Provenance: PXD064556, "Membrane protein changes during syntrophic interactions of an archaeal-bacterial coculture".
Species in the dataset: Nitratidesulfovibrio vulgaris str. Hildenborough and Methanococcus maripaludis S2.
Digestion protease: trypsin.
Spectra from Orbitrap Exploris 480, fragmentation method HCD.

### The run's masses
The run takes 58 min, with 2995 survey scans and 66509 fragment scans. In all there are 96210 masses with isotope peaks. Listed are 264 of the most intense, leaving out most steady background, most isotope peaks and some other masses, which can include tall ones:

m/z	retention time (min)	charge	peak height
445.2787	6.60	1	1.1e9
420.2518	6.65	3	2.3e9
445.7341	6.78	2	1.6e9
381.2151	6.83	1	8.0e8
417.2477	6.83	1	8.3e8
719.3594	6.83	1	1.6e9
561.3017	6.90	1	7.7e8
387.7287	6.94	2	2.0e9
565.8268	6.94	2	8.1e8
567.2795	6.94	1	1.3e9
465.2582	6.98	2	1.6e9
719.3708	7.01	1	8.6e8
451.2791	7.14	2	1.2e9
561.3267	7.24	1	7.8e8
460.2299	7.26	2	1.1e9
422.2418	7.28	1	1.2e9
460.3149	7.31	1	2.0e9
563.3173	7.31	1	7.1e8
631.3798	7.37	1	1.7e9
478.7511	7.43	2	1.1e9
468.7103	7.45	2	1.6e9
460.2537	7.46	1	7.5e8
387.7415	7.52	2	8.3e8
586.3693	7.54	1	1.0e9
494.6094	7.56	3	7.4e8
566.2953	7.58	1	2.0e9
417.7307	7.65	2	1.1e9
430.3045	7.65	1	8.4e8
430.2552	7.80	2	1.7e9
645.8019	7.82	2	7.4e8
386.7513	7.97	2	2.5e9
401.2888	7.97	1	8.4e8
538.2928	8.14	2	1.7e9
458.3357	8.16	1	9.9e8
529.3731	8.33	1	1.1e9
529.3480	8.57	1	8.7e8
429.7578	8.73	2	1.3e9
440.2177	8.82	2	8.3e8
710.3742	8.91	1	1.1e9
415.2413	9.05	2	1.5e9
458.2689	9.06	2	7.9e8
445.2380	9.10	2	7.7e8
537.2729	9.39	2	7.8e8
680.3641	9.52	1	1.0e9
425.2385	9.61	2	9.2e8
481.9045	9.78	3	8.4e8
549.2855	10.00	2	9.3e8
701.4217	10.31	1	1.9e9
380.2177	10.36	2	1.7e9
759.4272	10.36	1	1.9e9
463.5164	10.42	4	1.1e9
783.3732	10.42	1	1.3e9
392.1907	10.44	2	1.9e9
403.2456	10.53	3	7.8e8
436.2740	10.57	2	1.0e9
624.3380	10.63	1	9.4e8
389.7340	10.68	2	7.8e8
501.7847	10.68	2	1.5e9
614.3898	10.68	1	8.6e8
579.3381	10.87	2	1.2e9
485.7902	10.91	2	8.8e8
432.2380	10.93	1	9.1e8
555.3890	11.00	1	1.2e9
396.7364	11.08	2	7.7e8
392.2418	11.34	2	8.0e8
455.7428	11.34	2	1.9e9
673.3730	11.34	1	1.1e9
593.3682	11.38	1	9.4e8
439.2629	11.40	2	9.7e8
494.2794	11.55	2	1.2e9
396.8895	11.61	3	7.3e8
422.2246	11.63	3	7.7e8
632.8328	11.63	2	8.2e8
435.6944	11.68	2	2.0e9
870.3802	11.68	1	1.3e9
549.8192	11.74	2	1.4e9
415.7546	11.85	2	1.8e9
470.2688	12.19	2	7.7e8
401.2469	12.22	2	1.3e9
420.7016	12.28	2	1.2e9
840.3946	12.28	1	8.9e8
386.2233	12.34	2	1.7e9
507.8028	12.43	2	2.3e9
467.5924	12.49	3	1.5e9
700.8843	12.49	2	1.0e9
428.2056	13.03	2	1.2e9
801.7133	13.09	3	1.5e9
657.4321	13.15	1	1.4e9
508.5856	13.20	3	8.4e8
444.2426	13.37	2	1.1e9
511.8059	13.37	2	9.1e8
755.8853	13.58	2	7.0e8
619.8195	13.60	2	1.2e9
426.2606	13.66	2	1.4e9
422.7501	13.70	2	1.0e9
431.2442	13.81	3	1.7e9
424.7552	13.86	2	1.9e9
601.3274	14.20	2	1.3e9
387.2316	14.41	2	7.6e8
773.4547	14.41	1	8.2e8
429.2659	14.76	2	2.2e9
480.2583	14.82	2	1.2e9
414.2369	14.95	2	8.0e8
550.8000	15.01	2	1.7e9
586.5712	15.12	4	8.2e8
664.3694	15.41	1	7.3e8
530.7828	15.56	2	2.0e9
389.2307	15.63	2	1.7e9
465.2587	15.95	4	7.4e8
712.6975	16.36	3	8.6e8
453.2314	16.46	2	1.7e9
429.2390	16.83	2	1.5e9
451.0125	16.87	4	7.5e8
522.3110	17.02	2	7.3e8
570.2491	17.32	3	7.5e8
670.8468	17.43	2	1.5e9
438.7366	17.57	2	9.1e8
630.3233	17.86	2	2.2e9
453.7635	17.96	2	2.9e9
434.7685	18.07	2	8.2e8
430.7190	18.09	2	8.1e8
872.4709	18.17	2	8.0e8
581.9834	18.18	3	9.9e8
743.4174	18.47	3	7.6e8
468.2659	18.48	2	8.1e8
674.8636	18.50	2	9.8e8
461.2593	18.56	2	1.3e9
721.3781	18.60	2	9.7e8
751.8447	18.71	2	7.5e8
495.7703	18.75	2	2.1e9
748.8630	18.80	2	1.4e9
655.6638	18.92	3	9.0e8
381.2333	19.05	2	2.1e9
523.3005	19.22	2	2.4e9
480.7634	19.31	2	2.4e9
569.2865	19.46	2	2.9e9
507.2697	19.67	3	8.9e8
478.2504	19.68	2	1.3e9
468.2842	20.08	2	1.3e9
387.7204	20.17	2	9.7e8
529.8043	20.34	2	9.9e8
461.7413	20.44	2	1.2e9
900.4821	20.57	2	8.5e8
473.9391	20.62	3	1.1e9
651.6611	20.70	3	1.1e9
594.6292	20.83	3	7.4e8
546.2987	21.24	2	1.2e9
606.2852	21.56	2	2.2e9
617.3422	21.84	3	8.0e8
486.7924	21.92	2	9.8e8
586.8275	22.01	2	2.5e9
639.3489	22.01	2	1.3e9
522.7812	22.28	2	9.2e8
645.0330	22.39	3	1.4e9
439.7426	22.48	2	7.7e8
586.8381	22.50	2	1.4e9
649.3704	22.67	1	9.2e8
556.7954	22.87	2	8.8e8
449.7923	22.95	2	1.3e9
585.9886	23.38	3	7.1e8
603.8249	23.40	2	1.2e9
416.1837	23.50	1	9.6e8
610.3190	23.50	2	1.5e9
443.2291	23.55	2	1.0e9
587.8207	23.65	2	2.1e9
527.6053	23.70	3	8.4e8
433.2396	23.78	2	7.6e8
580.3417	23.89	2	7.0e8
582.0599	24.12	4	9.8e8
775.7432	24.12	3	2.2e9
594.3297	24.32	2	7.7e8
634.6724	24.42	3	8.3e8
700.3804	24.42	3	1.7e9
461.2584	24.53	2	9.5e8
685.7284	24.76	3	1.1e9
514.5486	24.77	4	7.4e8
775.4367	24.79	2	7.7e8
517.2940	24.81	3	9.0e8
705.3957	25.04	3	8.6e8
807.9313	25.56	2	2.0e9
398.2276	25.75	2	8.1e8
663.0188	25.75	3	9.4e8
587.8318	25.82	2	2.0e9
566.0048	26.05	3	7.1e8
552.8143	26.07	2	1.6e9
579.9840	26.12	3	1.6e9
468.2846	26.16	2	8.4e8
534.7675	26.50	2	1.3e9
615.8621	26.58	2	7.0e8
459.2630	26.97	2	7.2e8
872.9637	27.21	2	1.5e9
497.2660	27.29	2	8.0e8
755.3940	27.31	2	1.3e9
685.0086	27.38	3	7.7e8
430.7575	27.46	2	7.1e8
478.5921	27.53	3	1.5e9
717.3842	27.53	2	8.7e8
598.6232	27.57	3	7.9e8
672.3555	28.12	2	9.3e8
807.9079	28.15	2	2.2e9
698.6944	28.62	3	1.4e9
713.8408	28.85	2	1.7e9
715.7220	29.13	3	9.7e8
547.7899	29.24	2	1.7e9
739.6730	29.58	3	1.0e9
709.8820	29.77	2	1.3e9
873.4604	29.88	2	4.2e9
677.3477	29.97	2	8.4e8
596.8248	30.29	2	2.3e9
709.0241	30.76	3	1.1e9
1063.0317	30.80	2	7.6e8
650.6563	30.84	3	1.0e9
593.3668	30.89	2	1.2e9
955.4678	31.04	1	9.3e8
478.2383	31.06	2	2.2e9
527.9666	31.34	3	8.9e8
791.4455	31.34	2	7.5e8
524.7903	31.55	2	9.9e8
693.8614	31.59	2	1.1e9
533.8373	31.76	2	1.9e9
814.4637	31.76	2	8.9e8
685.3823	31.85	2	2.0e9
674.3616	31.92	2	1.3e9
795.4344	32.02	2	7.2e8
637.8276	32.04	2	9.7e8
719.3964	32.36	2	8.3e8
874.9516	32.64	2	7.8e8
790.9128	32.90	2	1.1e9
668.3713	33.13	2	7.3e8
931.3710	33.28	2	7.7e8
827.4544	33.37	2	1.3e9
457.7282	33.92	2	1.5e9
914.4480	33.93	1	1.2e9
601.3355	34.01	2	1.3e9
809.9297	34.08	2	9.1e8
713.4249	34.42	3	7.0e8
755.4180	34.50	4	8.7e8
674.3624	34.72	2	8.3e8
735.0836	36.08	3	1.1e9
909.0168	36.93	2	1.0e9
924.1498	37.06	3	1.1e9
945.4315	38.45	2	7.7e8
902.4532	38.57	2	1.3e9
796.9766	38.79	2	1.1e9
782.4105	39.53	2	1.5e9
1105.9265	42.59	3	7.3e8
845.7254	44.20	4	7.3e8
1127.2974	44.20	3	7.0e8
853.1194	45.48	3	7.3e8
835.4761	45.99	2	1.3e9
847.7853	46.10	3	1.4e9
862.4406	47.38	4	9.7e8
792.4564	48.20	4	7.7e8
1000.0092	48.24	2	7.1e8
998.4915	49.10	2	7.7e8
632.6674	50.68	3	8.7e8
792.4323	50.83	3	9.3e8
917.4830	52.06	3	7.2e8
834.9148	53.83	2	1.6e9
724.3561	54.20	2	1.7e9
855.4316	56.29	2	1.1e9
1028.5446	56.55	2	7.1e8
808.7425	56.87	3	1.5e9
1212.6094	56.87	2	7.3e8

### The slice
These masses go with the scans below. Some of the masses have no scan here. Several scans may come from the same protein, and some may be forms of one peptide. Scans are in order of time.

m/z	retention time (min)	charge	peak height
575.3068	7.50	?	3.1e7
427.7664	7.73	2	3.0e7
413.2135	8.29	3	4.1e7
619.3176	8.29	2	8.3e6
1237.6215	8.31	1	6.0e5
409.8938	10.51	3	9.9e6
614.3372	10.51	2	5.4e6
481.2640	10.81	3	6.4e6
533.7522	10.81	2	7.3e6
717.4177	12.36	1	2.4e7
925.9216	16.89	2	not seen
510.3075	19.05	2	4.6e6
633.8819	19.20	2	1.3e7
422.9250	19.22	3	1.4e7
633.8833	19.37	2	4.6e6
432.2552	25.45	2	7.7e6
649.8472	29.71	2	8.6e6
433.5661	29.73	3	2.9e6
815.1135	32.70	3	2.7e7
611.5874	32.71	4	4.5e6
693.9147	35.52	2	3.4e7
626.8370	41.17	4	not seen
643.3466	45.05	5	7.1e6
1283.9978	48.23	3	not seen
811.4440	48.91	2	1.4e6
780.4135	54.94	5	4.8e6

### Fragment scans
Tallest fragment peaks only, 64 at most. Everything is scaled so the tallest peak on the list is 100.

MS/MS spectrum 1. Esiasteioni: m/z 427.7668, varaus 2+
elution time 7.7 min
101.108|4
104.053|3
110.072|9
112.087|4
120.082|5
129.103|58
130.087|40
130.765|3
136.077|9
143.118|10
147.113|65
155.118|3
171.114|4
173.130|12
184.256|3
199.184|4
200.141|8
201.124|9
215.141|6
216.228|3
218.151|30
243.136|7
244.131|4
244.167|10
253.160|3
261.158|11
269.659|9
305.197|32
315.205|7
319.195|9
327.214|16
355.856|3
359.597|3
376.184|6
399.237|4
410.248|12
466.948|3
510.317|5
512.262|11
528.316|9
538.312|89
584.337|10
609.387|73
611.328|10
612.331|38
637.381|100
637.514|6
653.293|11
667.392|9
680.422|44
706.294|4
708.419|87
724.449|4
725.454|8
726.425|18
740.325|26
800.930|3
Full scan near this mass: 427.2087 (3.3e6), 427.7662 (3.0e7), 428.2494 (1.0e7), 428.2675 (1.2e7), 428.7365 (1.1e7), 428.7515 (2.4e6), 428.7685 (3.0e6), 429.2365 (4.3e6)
Interpreted peaks:
y1: 147.113
y2: 218.151
y5: 528.316
b2: 171.114
b3: 327.214
b5: 538.312
b5²⁺: 269.659
b6: 637.381
b6²⁺: 319.195
b7: 708.419
y1-H2O: 129.103
y1-NH3: 130.087
y2-H2O: 200.141
y2-NH3: 201.124
y6-NH3: 667.392
a2: 143.118
a5: 510.317
a6: 609.387
a7: 680.422
imm K: 101.108
imm R-NH3: 112.087
Hits: {"GIRPNVAK": "almost certain, 98%"}
From: RNA methyltransferase, TrmH family, group 3 (DVU_0042, Q72G19, Nitratidesulfovibrio vulgaris)

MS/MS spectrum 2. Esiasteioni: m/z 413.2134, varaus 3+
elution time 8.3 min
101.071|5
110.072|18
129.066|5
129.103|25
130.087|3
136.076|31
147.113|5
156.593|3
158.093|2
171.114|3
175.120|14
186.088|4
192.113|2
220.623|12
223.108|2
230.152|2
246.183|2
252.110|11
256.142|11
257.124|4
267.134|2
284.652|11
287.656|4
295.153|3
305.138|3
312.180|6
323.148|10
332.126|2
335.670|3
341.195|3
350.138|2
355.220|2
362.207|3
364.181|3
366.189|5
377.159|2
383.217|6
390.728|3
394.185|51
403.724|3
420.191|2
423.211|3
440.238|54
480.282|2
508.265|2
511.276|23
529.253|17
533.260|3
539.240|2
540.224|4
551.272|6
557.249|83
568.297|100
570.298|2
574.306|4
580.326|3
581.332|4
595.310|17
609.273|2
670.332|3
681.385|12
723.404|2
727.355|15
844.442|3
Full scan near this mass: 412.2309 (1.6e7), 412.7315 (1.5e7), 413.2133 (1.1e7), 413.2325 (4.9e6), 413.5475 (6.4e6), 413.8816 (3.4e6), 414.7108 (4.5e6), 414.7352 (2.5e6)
Interpreted peaks:
y1: 175.120
y2: 312.180
y2²⁺: 156.593
y3: 383.217
y3²⁺: 192.113
y4: 440.238
y4²⁺: 220.623
y5: 511.276
y5²⁺: 256.142
y6: 568.297
y6²⁺: 284.652
y7: 681.385
y7²⁺: 341.195
y8: 844.442
b2: 252.110
b3: 323.148
b4: 394.185
b5: 557.249
b6: 670.332
b6²⁺: 335.670
b7: 727.355
b7²⁺: 364.181
y1-NH3: 158.093
y3-NH3: 366.189
y4-NH3: 423.211
y6-NH3: 551.272
b3-H2O: 305.138
b4-NH3: 377.159
b5-H2O: 539.240
b5-NH3: 540.224
a3: 295.153
a5: 529.253
int GA-CO: 101.071
int GA: 129.066
int LG: 171.114
int NA: 186.088
int NAA: 257.124
int NAAY: 420.191
imm H: 110.072
imm Y: 136.076
Hits: {"HNAAYLGAGAHR": "almost certain, 99%"}
From: RNA methyltransferase, TrmH family, group 3 (DVU_0042, Q72G19, Nitratidesulfovibrio vulgaris)

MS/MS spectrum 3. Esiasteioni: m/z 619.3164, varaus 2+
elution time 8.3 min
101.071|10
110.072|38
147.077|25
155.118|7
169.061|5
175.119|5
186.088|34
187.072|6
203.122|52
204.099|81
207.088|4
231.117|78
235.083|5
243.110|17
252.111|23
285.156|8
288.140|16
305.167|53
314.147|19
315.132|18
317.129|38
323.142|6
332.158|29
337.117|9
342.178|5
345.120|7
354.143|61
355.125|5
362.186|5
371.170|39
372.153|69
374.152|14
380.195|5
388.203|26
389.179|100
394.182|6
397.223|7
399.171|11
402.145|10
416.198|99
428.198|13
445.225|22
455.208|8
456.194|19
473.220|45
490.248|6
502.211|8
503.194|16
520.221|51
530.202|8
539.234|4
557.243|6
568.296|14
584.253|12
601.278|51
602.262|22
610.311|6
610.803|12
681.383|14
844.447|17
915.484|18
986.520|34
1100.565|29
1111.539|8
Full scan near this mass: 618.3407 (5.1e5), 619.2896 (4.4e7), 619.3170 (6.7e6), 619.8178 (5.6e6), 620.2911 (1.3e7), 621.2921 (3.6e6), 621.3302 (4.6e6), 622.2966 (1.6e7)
The same neutral mass as scan 2, in a different charge state and at about the same time. Shared peaks include scan 2's b2, b4, b5, y1, y6, y7 and y8.
Interpreted peaks:
y1: 175.119
y6: 568.296
y7: 681.383
y8: 844.447
y9: 915.484
y10: 986.520
y11: 1100.565
b2: 252.111
b4: 394.182
b5: 557.243
b2-NH3: 235.083
b5-H2O: 539.234
p-H2O²⁺: 610.311
p-NH3²⁺: 610.803
imm H: 110.072
Hits: {"HNAAYLGAGAHR": "almost certain, 99%"}
From: RNA methyltransferase, TrmH family, group 3 (DVU_0042, Q72G19, Nitratidesulfovibrio vulgaris)

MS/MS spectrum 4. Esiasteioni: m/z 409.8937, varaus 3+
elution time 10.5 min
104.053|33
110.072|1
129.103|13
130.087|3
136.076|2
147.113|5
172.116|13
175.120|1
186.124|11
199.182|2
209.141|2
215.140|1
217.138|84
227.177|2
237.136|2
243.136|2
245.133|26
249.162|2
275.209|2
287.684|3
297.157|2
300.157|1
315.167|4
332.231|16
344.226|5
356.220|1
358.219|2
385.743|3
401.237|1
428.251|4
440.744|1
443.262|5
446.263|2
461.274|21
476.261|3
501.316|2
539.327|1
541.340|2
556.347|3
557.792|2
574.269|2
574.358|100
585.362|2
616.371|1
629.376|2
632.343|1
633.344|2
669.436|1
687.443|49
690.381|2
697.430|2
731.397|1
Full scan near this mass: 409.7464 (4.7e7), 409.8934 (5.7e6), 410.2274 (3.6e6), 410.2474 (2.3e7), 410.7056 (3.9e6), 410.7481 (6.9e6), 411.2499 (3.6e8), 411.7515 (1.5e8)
Interpreted peaks:
y1: 175.120
y5: 501.316
y6: 629.376
y9²⁺: 440.744
y10²⁺: 476.261
y11²⁺: 557.792
a2: 249.162
imm H: 110.072
imm Y: 136.076
Hits: {"LYAGGHQGVVAR": "highly likely, 90%"}
From: RNA methyltransferase, TrmH family, group 3 (DVU_0042, Q72G19, Nitratidesulfovibrio vulgaris)
Looks chimeric with: MLLEGKK, 2+, precursor 409.75. Ions: y1 147.113, b2 245.133, y2 275.209, y3 332.231, b3 358.219, y4 461.274, y5 574.358, y6 687.443

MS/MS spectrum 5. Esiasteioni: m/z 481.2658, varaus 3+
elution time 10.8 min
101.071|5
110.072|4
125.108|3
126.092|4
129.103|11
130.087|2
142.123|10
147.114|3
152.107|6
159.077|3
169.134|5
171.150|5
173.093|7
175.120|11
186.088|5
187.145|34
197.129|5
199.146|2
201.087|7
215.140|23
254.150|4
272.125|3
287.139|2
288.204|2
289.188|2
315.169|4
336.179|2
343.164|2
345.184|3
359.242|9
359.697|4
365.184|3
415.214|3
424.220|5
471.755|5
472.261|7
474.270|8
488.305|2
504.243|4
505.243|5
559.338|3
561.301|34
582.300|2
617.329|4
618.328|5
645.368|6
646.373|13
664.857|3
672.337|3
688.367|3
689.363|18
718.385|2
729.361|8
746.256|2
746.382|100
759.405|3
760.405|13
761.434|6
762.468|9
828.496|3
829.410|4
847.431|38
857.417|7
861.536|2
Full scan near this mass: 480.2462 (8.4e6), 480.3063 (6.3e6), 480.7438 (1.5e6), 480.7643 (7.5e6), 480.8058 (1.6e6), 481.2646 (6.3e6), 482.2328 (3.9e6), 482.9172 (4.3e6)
Interpreted peaks:
y1: 147.114
y4: 504.243
y5: 617.329
y6: 746.382
y11²⁺: 664.857
y1-H2O: 129.103
y1-NH3: 130.087
Hits: {"ILNEILEINENK": "less likely, 30%"}
From: L-seryl-tRNA(Sec) kinase (pstK, Q6LX62, Methanococcus maripaludis), if the peptide is right
Looks chimeric with: LTGQSDALR, 2+, precursor 480.76. Ions: y1 175.120, b2 215.140, y2 288.204, y3 359.242, y4 474.270, y5 561.301, y6 689.363, y8 847.431

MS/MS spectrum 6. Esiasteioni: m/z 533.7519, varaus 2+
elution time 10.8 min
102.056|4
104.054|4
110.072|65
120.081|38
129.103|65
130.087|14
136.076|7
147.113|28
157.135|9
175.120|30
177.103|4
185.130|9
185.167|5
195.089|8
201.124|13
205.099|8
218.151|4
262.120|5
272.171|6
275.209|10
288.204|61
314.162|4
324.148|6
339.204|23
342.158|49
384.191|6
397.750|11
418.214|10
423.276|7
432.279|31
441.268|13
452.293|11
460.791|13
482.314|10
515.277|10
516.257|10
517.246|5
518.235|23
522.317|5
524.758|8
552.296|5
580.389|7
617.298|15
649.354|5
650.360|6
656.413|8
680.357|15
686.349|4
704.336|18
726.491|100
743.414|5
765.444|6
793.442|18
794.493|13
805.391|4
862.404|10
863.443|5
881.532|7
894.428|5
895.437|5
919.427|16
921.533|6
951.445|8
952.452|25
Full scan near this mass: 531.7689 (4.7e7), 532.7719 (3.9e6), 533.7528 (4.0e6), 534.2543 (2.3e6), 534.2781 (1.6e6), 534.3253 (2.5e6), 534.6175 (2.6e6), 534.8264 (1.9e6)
Interpreted peaks:
y1: 175.120
y5: 518.235
y6: 617.298
y7: 704.336
y8: 805.391
y9: 862.404
y10: 919.427
b2: 205.099
b3: 262.120
a2: 177.103
imm F: 120.081
Hits: {"FGGTSVGNGDR": "almost certain, 99%"}
From: Aspartokinase (lysC, Q6LYH4, Methanococcus maripaludis)
Looks chimeric with: FGHPLQIKK, 2+, precursor 534.33. Ions: y1 147.113, y2 275.209, b3 342.158, b5 552.296, b6 680.357, y6 726.491, b7 793.442, b8 921.533

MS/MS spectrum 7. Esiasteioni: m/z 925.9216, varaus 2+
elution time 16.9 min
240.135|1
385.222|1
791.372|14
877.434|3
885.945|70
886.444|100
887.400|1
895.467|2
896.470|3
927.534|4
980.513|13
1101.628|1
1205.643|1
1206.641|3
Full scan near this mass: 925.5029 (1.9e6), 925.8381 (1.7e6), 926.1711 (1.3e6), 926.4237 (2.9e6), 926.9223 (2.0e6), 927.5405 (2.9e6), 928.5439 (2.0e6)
Interpreted peaks: none made
Hits: unknown

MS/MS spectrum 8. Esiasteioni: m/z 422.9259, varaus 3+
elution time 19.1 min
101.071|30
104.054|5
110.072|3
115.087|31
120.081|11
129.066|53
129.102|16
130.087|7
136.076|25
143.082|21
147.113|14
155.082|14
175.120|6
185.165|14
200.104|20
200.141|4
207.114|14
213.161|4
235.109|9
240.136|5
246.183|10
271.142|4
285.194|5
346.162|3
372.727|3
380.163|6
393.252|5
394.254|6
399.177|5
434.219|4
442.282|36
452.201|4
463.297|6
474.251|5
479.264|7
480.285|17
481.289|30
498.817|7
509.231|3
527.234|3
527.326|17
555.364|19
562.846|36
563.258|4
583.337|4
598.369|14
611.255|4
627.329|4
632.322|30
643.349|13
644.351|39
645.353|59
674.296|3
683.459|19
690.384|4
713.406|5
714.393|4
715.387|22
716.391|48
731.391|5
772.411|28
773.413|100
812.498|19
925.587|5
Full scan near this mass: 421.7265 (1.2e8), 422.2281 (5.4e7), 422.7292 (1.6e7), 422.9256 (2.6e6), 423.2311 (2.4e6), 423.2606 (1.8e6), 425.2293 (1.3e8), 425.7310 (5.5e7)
Interpreted peaks:
y1: 175.120
y4: 442.282
y5: 555.364
y6: 683.459
y7: 812.498
y8: 925.587
y8²⁺: 463.297
y9²⁺: 498.817
y10²⁺: 527.326
y11²⁺: 562.846
y12²⁺: 598.369
b2: 143.082
b4: 271.142
a2: 115.087
Hits: {"AAAGALEKLPVAR": "almost certain, 99%"}
From: RNA methyltransferase, TrmH family, group 3 (DVU_0042, Q72G19, Nitratidesulfovibrio vulgaris)
Looks chimeric with: AGAYSFVK, 2+, precursor 421.73. Ions: b2 129.066, y1 147.113, b3 200.104, y2 246.183, y3 393.252, y4 480.285, y5 643.349

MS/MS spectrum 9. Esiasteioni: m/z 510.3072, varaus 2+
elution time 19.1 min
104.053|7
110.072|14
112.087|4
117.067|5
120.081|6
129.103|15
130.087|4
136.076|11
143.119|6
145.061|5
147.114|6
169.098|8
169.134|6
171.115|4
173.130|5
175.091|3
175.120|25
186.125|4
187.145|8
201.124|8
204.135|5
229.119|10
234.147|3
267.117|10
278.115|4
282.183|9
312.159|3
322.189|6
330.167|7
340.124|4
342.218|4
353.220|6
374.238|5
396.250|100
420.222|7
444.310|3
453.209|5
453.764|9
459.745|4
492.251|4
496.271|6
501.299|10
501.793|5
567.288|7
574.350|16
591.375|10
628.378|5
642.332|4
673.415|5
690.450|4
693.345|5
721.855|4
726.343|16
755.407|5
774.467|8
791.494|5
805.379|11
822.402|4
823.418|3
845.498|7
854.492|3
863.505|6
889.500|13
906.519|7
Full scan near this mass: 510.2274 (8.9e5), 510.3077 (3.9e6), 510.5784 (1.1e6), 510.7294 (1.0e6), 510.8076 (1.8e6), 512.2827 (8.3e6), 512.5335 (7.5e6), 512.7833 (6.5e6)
Interpreted peaks:
y1: 175.120
y3: 444.310
y4: 591.375
y5: 690.450
y6: 791.494
y6²⁺: 396.250
y7: 906.519
y7²⁺: 453.764
b2: 229.119
b3: 330.167
b7: 845.498
y4-NH3: 574.350
y5-NH3: 673.415
y6-NH3: 774.467
y7-NH3: 889.500
b3-H2O: 312.159
a2: 201.124
p-H2O²⁺: 501.299
p-NH3²⁺: 501.793
imm R-NH3: 112.087
imm F: 120.081
Hits: {"IDTVFIRR": "almost certain, 99%"}
From: RNA methyltransferase, TrmH family, group 3 (DVU_0042, Q72G19, Nitratidesulfovibrio vulgaris)

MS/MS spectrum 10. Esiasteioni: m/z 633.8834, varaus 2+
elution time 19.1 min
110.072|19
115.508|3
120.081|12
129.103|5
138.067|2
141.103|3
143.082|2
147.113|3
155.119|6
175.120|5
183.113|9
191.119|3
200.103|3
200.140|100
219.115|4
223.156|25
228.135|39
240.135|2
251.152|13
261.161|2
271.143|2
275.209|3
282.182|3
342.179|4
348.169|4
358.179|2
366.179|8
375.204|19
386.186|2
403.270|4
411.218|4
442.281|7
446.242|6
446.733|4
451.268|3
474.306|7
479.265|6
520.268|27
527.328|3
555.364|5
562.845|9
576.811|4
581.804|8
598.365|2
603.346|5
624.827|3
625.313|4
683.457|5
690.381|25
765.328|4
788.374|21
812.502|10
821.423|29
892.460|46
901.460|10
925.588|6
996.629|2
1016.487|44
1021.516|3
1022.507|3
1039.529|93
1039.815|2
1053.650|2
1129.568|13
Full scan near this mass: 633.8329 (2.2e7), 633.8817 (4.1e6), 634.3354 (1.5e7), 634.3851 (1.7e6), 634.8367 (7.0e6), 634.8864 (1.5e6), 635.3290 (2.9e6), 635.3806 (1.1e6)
Same neutral mass as scan 8, in a different charge state and at about the same time. The peaks in common include that scan's y4, y5, y6, y7, y8, y10²⁺, y11²⁺ and y12²⁺.
Interpreted peaks:
y1: 175.120
y4: 442.281
y5: 555.364
y6: 683.457
y7: 812.502
y8: 925.588
y9: 996.629
y10: 1053.650
y10²⁺: 527.328
y11²⁺: 562.845
y12²⁺: 598.365
b2: 143.082
b4: 271.143
b5: 342.179
Hits: {"AAAGALEKLPVAR": "highly likely, 90%"}
From: RNA methyltransferase, TrmH family, group 3 (DVU_0042, Q72G19, Nitratidesulfovibrio vulgaris)
Looks chimeric with: NIFAMSEAQKK, 2+, precursor 633.83. Ions: y1 147.113, b2 228.135, y2 275.209, b3 375.204, y3 403.270, b4 446.242, y4 474.306, y5 603.346, y6 690.381, y7 821.423, y8 892.460, y9 1039.529

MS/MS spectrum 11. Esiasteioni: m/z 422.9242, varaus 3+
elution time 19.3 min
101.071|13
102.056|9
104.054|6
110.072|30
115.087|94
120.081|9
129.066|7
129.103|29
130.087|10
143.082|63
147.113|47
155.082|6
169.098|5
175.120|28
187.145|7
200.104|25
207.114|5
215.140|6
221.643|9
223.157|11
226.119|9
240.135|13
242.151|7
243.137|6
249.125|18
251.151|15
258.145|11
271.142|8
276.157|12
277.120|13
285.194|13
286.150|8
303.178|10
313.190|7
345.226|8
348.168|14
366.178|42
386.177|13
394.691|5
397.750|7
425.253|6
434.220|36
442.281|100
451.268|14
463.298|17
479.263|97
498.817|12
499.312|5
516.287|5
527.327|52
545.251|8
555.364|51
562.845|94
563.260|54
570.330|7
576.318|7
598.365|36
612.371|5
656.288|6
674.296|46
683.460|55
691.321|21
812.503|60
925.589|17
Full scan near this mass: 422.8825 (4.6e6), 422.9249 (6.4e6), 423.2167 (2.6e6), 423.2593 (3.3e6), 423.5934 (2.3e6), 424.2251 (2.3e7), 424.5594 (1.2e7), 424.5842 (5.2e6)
The same neutral mass as scan 10, in a different charge state and at about the same time. Shared peaks include that scan's y4, y5, y6, y7, y8, y10²⁺, y11²⁺ and y12²⁺.
Interpreted peaks:
y1: 175.120
y3: 345.226
y4: 442.281
y4²⁺: 221.643
y5: 555.364
y6: 683.460
y7: 812.503
y8: 925.589
y8²⁺: 463.298
y9²⁺: 498.817
y10²⁺: 527.327
y11²⁺: 562.845
y12²⁺: 598.365
b2: 143.082
b4: 271.142
y4-NH3: 425.253
y7-H2O²⁺: 397.750
a2: 115.087
int AG-CO: 101.071
int AG: 129.066
int AAG: 200.104
int LE-CO: 215.140
int EK-H2O: 240.135
int GAL: 242.151
int LE: 243.137
int EK: 258.145
int AGAL: 313.190
imm E: 102.056
Hits: {"AAAGALEKLPVAR": "almost certain, 99%"}
From: RNA methyltransferase, TrmH family, group 3 (DVU_0042, Q72G19, Nitratidesulfovibrio vulgaris)
Looks chimeric with: HIDLPQEMQR, 3+, precursor 422.88. Ions: b2 251.151, y2 303.178, b3 366.178, y3 434.220, b4 479.263, y4 563.260, b5 576.318, y5 691.321

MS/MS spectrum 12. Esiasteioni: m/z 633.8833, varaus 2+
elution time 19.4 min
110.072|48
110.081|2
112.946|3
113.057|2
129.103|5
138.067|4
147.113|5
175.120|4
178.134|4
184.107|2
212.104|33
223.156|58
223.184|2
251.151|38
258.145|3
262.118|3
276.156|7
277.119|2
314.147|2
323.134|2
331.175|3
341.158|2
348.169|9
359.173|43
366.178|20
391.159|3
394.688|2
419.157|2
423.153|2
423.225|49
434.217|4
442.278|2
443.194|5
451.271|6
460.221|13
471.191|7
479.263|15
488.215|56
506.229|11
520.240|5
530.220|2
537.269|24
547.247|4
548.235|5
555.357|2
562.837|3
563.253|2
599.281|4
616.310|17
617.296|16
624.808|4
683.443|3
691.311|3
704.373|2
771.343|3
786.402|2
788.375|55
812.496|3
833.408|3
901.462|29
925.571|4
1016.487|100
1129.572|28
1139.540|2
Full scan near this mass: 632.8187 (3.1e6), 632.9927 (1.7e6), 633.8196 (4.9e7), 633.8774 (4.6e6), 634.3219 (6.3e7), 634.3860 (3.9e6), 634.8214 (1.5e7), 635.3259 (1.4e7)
Same precursor as scan 10 and at about the same time. Recurring here: that scan's y1, y4, y5, y6, y7, y8 and y11²⁺.
Interpreted peaks:
y1: 175.120
y4: 442.278
y5: 555.357
y6: 683.443
y7: 812.496
y8: 925.571
y11²⁺: 562.837
Hits: {"AAAGALEKLPVAR": "highly likely, 90%"}
From: RNA methyltransferase, TrmH family, group 3 (DVU_0042, Q72G19, Nitratidesulfovibrio vulgaris)
Looks chimeric with: HIDLPQEMQR, 2+, precursor 633.82. Ions: y3 434.217, y4 563.253, y5 691.311, b7 833.408

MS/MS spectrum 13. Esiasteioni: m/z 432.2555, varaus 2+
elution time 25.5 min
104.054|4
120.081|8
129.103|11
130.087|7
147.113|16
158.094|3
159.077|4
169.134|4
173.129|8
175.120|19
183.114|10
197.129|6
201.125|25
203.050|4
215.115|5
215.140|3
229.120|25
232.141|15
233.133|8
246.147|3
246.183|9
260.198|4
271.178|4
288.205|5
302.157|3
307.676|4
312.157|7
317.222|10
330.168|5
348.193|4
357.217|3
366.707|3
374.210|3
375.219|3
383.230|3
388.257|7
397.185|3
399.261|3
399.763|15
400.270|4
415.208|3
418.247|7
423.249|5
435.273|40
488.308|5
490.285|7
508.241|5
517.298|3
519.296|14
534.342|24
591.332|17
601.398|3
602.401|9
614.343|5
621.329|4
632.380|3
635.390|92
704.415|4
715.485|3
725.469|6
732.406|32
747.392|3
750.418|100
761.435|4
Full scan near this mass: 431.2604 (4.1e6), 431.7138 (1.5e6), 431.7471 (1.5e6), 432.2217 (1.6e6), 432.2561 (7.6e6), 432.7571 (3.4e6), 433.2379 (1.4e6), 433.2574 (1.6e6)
Relative to scan 9, the neutral mass is about 156.10 Da lighter. Shared peaks include that scan's b2, b3 and y1. Shifted by that mass: scan 9's y3 to 288.205 (y2 here), y4 to 435.273 (y3 here), y5 to 534.342 (y4 here), y6 to 635.390 (y5 here), y7 to 750.418 (y6 here).
Interpreted peaks:
y1: 175.120
y2: 288.205
y3: 435.273
y4: 534.342
y5: 635.390
y6: 750.418
b2: 229.120
b3: 330.168
y1-NH3: 158.094
y2-NH3: 271.178
y3-NH3: 418.247
y6-H2O: 732.406
y6-H2O²⁺: 366.707
b3-H2O: 312.157
a2: 201.125
p-H2O²⁺: 423.249
int TVF: 348.193
imm F: 120.081
Hits: {"IDTVFIR": "almost certain, 99%"}
From: RNA methyltransferase, TrmH family, group 3 (DVU_0042, Q72G19, Nitratidesulfovibrio vulgaris)
Looks chimeric with: TGLTALMR, 2+, precursor 431.75. Ions: b2 159.077, y4 490.285, y5 591.332, y6 704.415, y7 761.435

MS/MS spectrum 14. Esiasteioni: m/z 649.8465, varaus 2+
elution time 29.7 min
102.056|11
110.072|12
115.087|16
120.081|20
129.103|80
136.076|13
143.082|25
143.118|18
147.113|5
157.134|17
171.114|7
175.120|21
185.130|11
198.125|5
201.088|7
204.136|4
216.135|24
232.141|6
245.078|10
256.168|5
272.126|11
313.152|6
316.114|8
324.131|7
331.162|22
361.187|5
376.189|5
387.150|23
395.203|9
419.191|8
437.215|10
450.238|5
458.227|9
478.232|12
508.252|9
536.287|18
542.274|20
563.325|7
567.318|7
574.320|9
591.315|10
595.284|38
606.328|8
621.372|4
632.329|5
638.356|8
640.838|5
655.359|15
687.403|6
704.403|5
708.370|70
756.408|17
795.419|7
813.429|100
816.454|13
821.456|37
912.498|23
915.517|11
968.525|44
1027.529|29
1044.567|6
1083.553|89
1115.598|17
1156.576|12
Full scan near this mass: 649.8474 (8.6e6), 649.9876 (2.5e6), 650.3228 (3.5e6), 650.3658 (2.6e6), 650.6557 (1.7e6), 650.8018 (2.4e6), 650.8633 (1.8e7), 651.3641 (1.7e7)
Interpreted peaks:
y1: 175.120
y3: 361.187
y4: 508.252
y5: 595.284
y6: 708.370
y7: 821.456
y8: 968.525
y9: 1083.553
y9²⁺: 542.274
y10²⁺: 606.328
b2: 216.135
b3: 331.162
b4: 478.232
b5: 591.315
b6: 704.403
b2-H2O: 198.125
b3-H2O: 313.152
a4: 450.238
a5: 563.325
p-H2O²⁺: 640.838
int DFI: 376.189
imm E: 102.056
imm F: 120.081
Hits: {"SKDFILSFGER": "almost certain, 99%"}
From: Aspartokinase (lysC, Q6LYH4, Methanococcus maripaludis)
Looks chimeric with: AAEDVGTLFYGR, 2+, precursor 649.83. Ions: b2 143.082, y2 232.141, b3 272.126, b4 387.150, y3 395.203, y5 655.359, y6 756.408, y7 813.429, y8 912.498, y9 1027.529, y10 1156.576

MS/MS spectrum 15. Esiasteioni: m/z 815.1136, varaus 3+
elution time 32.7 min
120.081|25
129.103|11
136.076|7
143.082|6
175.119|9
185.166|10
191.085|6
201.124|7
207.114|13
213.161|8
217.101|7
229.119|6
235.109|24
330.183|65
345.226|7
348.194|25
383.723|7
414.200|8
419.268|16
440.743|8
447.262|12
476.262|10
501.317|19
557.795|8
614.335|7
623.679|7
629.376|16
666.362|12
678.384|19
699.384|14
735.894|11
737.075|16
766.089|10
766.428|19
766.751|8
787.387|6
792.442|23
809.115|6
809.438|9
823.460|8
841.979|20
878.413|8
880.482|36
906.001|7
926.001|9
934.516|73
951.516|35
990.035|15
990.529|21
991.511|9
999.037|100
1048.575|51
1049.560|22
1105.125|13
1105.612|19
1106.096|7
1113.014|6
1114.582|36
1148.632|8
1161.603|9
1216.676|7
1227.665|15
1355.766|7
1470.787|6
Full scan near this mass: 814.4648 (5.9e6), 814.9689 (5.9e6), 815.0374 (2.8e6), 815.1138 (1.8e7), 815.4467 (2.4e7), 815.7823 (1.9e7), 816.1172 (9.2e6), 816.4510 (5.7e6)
Against scan 4, the neutral mass is about 1215.66 Da heavier. Recurring here: scan 4's y1, y5, y6, y9²⁺, y10²⁺ and y11²⁺.
Interpreted peaks:
y1: 175.119
y3: 345.226
y5: 501.317
y6: 629.376
y7: 766.428
y7²⁺: 383.723
y8: 823.460
y9: 880.482
y9²⁺: 440.743
y10: 951.516
y10²⁺: 476.262
y11: 1114.582
y11²⁺: 557.795
y12: 1227.665
y12²⁺: 614.335
y13: 1355.766
y13²⁺: 678.384
y14: 1470.787
y14²⁺: 735.894
y15²⁺: 792.442
y16²⁺: 841.979
y17²⁺: 906.001
y18²⁺: 934.516
y19²⁺: 999.037
y20²⁺: 1048.575
y20³⁺: 699.384
y21²⁺: 1105.125
y21³⁺: 737.075
y22²⁺: 1148.632
y22³⁺: 766.089
b2: 235.109
b3: 348.194
b4: 447.262
y18-NH3²⁺: 926.001
y19-H2O²⁺: 990.035
y19-NH3²⁺: 990.529
b2-H2O: 217.101
b3-H2O: 330.183
b19-H2O²⁺: 991.511
a2: 207.114
a4: 419.268
p-H2O³⁺: 809.115
p-NH3³⁺: 809.438
int LV-CO: 185.166
int SL: 201.124
int LV: 213.161
int VE: 229.119
int VEGQ: 414.200
imm F: 120.081
imm Y: 136.076
Hits: {"FSLVEGQVLDKLYAGGHQGVVAR": "almost certain, 99%"}
From: RNA methyltransferase, TrmH family, group 3 (DVU_0042, Q72G19, Nitratidesulfovibrio vulgaris)

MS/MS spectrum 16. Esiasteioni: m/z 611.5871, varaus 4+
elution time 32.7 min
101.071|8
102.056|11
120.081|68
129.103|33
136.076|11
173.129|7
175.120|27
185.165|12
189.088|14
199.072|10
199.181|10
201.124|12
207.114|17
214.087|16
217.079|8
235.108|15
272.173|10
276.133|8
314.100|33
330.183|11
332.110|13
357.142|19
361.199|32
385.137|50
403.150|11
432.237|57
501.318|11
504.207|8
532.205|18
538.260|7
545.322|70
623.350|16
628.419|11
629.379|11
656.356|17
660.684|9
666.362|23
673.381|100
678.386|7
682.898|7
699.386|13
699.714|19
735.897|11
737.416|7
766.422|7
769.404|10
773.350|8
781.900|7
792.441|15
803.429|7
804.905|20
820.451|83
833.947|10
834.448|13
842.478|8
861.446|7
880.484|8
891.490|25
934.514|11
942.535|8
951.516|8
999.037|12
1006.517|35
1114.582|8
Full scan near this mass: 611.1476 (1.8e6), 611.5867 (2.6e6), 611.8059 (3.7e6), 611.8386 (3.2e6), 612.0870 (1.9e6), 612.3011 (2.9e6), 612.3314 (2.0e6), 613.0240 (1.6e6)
The same neutral mass as scan 15, at another charge and at about the same time. The peaks in common include that scan's y10, y11, y13²⁺, y14²⁺, y15²⁺, y18²⁺, y19²⁺ and y20³⁺.
Interpreted peaks:
y1: 175.120
y5: 501.318
y6: 629.379
y9: 880.484
y10: 951.516
y11: 1114.582
y13²⁺: 678.386
y14²⁺: 735.897
y15²⁺: 792.441
y18²⁺: 934.514
y18³⁺: 623.350
y19²⁺: 999.037
y19³⁺: 666.362
y20³⁺: 699.386
b2: 235.108
b3-H2O: 330.183
a2: 207.114
imm Q: 101.071
imm E: 102.056
imm F: 120.081
imm Y: 136.076
y20³⁺ isotope: 699.714
Hits: {"FSLVEGQVLDKLYAGGHQGVVAR": "almost certain, 99%"}
From: RNA methyltransferase, TrmH family, group 3 (DVU_0042, Q72G19, Nitratidesulfovibrio vulgaris)
Looks chimeric with: ESDAFQLAWR, 2+, precursor 611.80. Ions: b3 332.110, y2 361.199, b4 403.150, y3 432.237, y4 545.322, y5 673.381, y6 820.451, y7 891.490, y8 1006.517

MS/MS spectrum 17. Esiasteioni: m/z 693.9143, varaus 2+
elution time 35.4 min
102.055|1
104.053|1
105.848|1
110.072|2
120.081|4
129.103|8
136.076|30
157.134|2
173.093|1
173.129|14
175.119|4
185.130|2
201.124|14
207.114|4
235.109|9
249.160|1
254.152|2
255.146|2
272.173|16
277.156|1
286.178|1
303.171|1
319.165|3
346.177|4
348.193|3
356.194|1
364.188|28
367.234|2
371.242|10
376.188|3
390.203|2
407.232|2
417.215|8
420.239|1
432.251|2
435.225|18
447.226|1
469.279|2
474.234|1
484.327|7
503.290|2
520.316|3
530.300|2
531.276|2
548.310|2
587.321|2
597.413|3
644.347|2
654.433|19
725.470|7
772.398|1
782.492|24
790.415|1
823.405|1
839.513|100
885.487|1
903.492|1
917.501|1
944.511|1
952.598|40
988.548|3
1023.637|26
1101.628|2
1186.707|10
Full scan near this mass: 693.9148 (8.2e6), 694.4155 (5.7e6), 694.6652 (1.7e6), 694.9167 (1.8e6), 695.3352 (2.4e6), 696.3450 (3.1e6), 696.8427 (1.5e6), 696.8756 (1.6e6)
Interpreted peaks:
y1: 175.119
y2: 272.173
y3: 371.242
y4: 484.327
y5: 597.413
y6: 654.433
y7: 725.470
y8: 782.492
y9: 839.513
y10: 952.598
y11: 1023.637
y12: 1186.707
b2: 201.124
b3: 364.188
b4: 435.225
b5: 548.310
b9: 790.415
b10: 903.492
y2-NH3: 255.146
b3-H2O: 346.177
b4-H2O: 417.215
b5-H2O: 530.300
b6-H2O: 587.321
b7-H2O: 644.347
b9-H2O: 772.398
b10-H2O: 885.487
a2: 173.129
a4: 407.232
a5: 520.316
int AL-CO: 157.134
int AL: 185.130
int YA-CO: 207.114
int YA: 235.109
int LY-CO: 249.160
int LY: 277.156
int LYA: 348.193
imm Y: 136.076
Hits: {"SLYALGGAGLIVPR": "almost certain, 99%"}
From: RNA methyltransferase, TrmH family, group 3 (DVU_0042, Q72G19, Nitratidesulfovibrio vulgaris)

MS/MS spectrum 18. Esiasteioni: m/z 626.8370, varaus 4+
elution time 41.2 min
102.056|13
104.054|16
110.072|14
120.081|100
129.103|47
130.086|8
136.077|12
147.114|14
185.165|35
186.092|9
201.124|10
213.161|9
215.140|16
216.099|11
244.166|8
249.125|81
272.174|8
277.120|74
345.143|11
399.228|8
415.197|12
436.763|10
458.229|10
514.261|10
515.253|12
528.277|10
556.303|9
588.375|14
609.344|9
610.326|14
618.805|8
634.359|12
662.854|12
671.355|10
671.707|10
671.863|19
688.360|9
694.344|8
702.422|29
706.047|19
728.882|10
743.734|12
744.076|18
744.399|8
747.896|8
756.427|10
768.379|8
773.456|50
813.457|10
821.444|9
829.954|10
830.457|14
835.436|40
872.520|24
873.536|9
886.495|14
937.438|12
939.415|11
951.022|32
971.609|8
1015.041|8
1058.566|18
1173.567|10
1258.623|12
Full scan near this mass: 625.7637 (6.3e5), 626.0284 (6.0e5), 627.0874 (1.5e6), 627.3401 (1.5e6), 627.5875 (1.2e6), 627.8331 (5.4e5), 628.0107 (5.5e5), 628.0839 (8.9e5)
Interpreted peaks: none made
Hits: unassigned

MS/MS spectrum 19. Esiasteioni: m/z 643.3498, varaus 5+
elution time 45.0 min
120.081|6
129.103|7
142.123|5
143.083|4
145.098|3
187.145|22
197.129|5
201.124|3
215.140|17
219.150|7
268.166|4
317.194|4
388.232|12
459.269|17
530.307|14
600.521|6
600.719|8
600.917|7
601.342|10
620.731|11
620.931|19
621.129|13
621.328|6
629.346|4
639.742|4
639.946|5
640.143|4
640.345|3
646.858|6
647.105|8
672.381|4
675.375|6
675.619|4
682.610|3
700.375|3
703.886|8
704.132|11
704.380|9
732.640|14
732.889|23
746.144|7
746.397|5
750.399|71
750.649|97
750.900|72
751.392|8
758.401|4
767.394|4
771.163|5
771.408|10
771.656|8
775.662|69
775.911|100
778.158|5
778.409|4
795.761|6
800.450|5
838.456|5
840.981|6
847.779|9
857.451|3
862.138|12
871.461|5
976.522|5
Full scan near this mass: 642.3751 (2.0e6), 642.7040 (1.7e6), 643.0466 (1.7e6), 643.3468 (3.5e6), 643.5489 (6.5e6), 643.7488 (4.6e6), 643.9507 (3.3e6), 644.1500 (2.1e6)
Interpreted peaks: none made
Hits: unassigned

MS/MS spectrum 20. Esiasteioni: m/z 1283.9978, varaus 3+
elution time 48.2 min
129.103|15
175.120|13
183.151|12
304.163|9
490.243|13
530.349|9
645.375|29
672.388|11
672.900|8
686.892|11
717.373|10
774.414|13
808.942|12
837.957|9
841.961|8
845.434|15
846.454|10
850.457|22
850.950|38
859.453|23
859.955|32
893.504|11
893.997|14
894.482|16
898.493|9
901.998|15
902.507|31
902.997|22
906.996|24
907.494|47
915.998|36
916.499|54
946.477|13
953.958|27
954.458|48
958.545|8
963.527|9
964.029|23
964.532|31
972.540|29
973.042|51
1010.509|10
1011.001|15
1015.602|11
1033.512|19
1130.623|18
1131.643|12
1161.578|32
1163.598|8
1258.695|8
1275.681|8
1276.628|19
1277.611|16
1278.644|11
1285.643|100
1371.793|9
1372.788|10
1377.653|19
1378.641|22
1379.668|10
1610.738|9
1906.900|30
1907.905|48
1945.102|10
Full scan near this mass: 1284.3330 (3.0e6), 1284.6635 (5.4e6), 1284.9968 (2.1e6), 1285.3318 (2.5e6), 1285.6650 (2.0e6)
Interpreted peaks: none made
Hits: no peptide assigned

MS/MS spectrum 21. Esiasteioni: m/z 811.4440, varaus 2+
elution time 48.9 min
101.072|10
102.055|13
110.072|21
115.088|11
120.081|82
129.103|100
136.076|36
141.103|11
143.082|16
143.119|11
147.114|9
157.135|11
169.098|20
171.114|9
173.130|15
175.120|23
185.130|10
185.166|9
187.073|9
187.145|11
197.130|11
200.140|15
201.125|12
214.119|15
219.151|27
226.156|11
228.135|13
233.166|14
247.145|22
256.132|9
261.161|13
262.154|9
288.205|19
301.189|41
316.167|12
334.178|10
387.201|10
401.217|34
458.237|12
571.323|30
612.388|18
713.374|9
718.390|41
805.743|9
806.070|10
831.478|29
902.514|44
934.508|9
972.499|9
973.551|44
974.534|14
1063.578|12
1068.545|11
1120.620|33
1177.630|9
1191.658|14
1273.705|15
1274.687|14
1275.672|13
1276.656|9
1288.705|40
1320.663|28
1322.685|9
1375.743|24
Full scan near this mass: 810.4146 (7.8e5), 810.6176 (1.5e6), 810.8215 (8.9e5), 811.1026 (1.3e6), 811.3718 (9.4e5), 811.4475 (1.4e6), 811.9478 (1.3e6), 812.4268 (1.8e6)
Interpreted peaks:
y1: 175.120
y3: 401.217
y5: 571.323
y6: 718.390
y7: 831.478
y8: 902.514
y9: 973.551
y10: 1120.620
y11: 1191.658
y12: 1288.705
y13: 1375.743
b2: 247.145
b3: 334.178
b3-H2O: 316.167
a2: 219.151
int AA-CO: 115.088
int PA-CO: 141.103
int AA: 143.082
int GI-CO: 143.119
int AL-CO: 157.135
int PA: 169.098
int GI: 171.114
int AL: 185.130
int LF-CO: 233.166
int SPA: 256.132
int LF: 261.161
imm E: 102.055
imm F: 120.081
Hits: {"FVSPAFAALFGIPER": "almost certain, 98%"}
From: Sensory box/GGDEF domain/EAL domain protein (DVU_0422, Q72EZ6, Nitratidesulfovibrio vulgaris)

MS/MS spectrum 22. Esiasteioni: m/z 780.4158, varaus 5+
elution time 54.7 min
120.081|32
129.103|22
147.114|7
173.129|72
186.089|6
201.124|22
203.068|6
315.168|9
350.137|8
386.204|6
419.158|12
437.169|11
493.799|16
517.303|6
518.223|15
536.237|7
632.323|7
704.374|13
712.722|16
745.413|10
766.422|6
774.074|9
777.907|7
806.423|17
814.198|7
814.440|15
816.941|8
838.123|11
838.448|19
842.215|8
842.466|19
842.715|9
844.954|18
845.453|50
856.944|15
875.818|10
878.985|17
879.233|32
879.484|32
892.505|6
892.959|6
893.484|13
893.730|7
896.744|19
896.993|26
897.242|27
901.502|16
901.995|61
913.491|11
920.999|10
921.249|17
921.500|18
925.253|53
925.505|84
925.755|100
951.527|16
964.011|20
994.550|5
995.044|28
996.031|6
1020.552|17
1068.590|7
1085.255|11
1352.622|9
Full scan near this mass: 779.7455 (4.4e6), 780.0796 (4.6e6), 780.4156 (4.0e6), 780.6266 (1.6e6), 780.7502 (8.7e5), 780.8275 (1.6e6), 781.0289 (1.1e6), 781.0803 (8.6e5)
Interpreted peaks: none made
Hits: no confident match
Some peaks fit a peptide that may have been co-isolated: SDFSVIGTWKDDIKIDAEAVK, 3+, precursor 779.74. Ions: y1 147.114, b2 203.068, b3 350.137, b4 437.169, b5 536.237, y6 632.323, y7 745.413

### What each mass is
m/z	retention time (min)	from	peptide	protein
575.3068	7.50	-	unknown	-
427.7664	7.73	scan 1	GIRPNVAK	RNA methyltransferase, TrmH family, group 3 (Q72G19)
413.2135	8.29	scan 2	HNAAYLGAGAHR	RNA methyltransferase, TrmH family, group 3 (Q72G19)
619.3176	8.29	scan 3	HNAAYLGAGAHR	RNA methyltransferase, TrmH family, group 3 (Q72G19)
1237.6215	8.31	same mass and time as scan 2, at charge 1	HNAAYLGAGAHR	RNA methyltransferase, TrmH family, group 3 (Q72G19)
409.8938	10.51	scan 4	LYAGGHQGVVAR	RNA methyltransferase, TrmH family, group 3 (Q72G19)
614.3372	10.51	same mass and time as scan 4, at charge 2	LYAGGHQGVVAR	RNA methyltransferase, TrmH family, group 3 (Q72G19)
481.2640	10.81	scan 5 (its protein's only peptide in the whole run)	ILNEILEINENK (only a guess)	pstK, if the peptide is right (rests on one peptide)
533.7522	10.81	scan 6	FGGTSVGNGDR	lysC
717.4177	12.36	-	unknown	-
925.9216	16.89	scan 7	unknown	-
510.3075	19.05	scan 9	IDTVFIRR	RNA methyltransferase, TrmH family, group 3 (Q72G19)
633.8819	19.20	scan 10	AAAGALEKLPVAR	RNA methyltransferase, TrmH family, group 3 (Q72G19)
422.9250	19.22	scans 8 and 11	AAAGALEKLPVAR	RNA methyltransferase, TrmH family, group 3 (Q72G19)
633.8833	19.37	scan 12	AAAGALEKLPVAR	RNA methyltransferase, TrmH family, group 3 (Q72G19)
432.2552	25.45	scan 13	IDTVFIR	RNA methyltransferase, TrmH family, group 3 (Q72G19)
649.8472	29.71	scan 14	SKDFILSFGER	lysC
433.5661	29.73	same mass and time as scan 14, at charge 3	SKDFILSFGER	lysC
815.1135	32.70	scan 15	FSLVEGQVLDKLYAGGHQGVVAR	RNA methyltransferase, TrmH family, group 3 (Q72G19)
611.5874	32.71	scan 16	FSLVEGQVLDKLYAGGHQGVVAR	RNA methyltransferase, TrmH family, group 3 (Q72G19)
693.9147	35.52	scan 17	SLYALGGAGLIVPR	RNA methyltransferase, TrmH family, group 3 (Q72G19)
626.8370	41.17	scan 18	unknown	-
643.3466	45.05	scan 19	unknown	-
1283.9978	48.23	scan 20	unknown	-
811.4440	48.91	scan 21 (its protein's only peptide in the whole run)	FVSPAFAALFGIPER	Sensory box/GGDEF domain/EAL domain protein (Q72EZ6) (rests on one peptide)
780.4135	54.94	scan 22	unknown	-

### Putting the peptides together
- Scans 1, 2, 3, 4, 8, 9, 10, 11, 12, 13, 15, 16 and 17: 8 peptides of RNA methyltransferase, TrmH family, group 3 (DVU_0042, Q72G19, Nitratidesulfovibrio vulgaris). These scans cover residues 25-32, 53-75, 117-155 and 204-211 of its 249 residues.
- Scans 6 and 14: 2 peptides of Aspartokinase (lysC, Q6LYH4, Methanococcus maripaludis). These scans cover residues 7-17 and 121-131 of its 468 residues.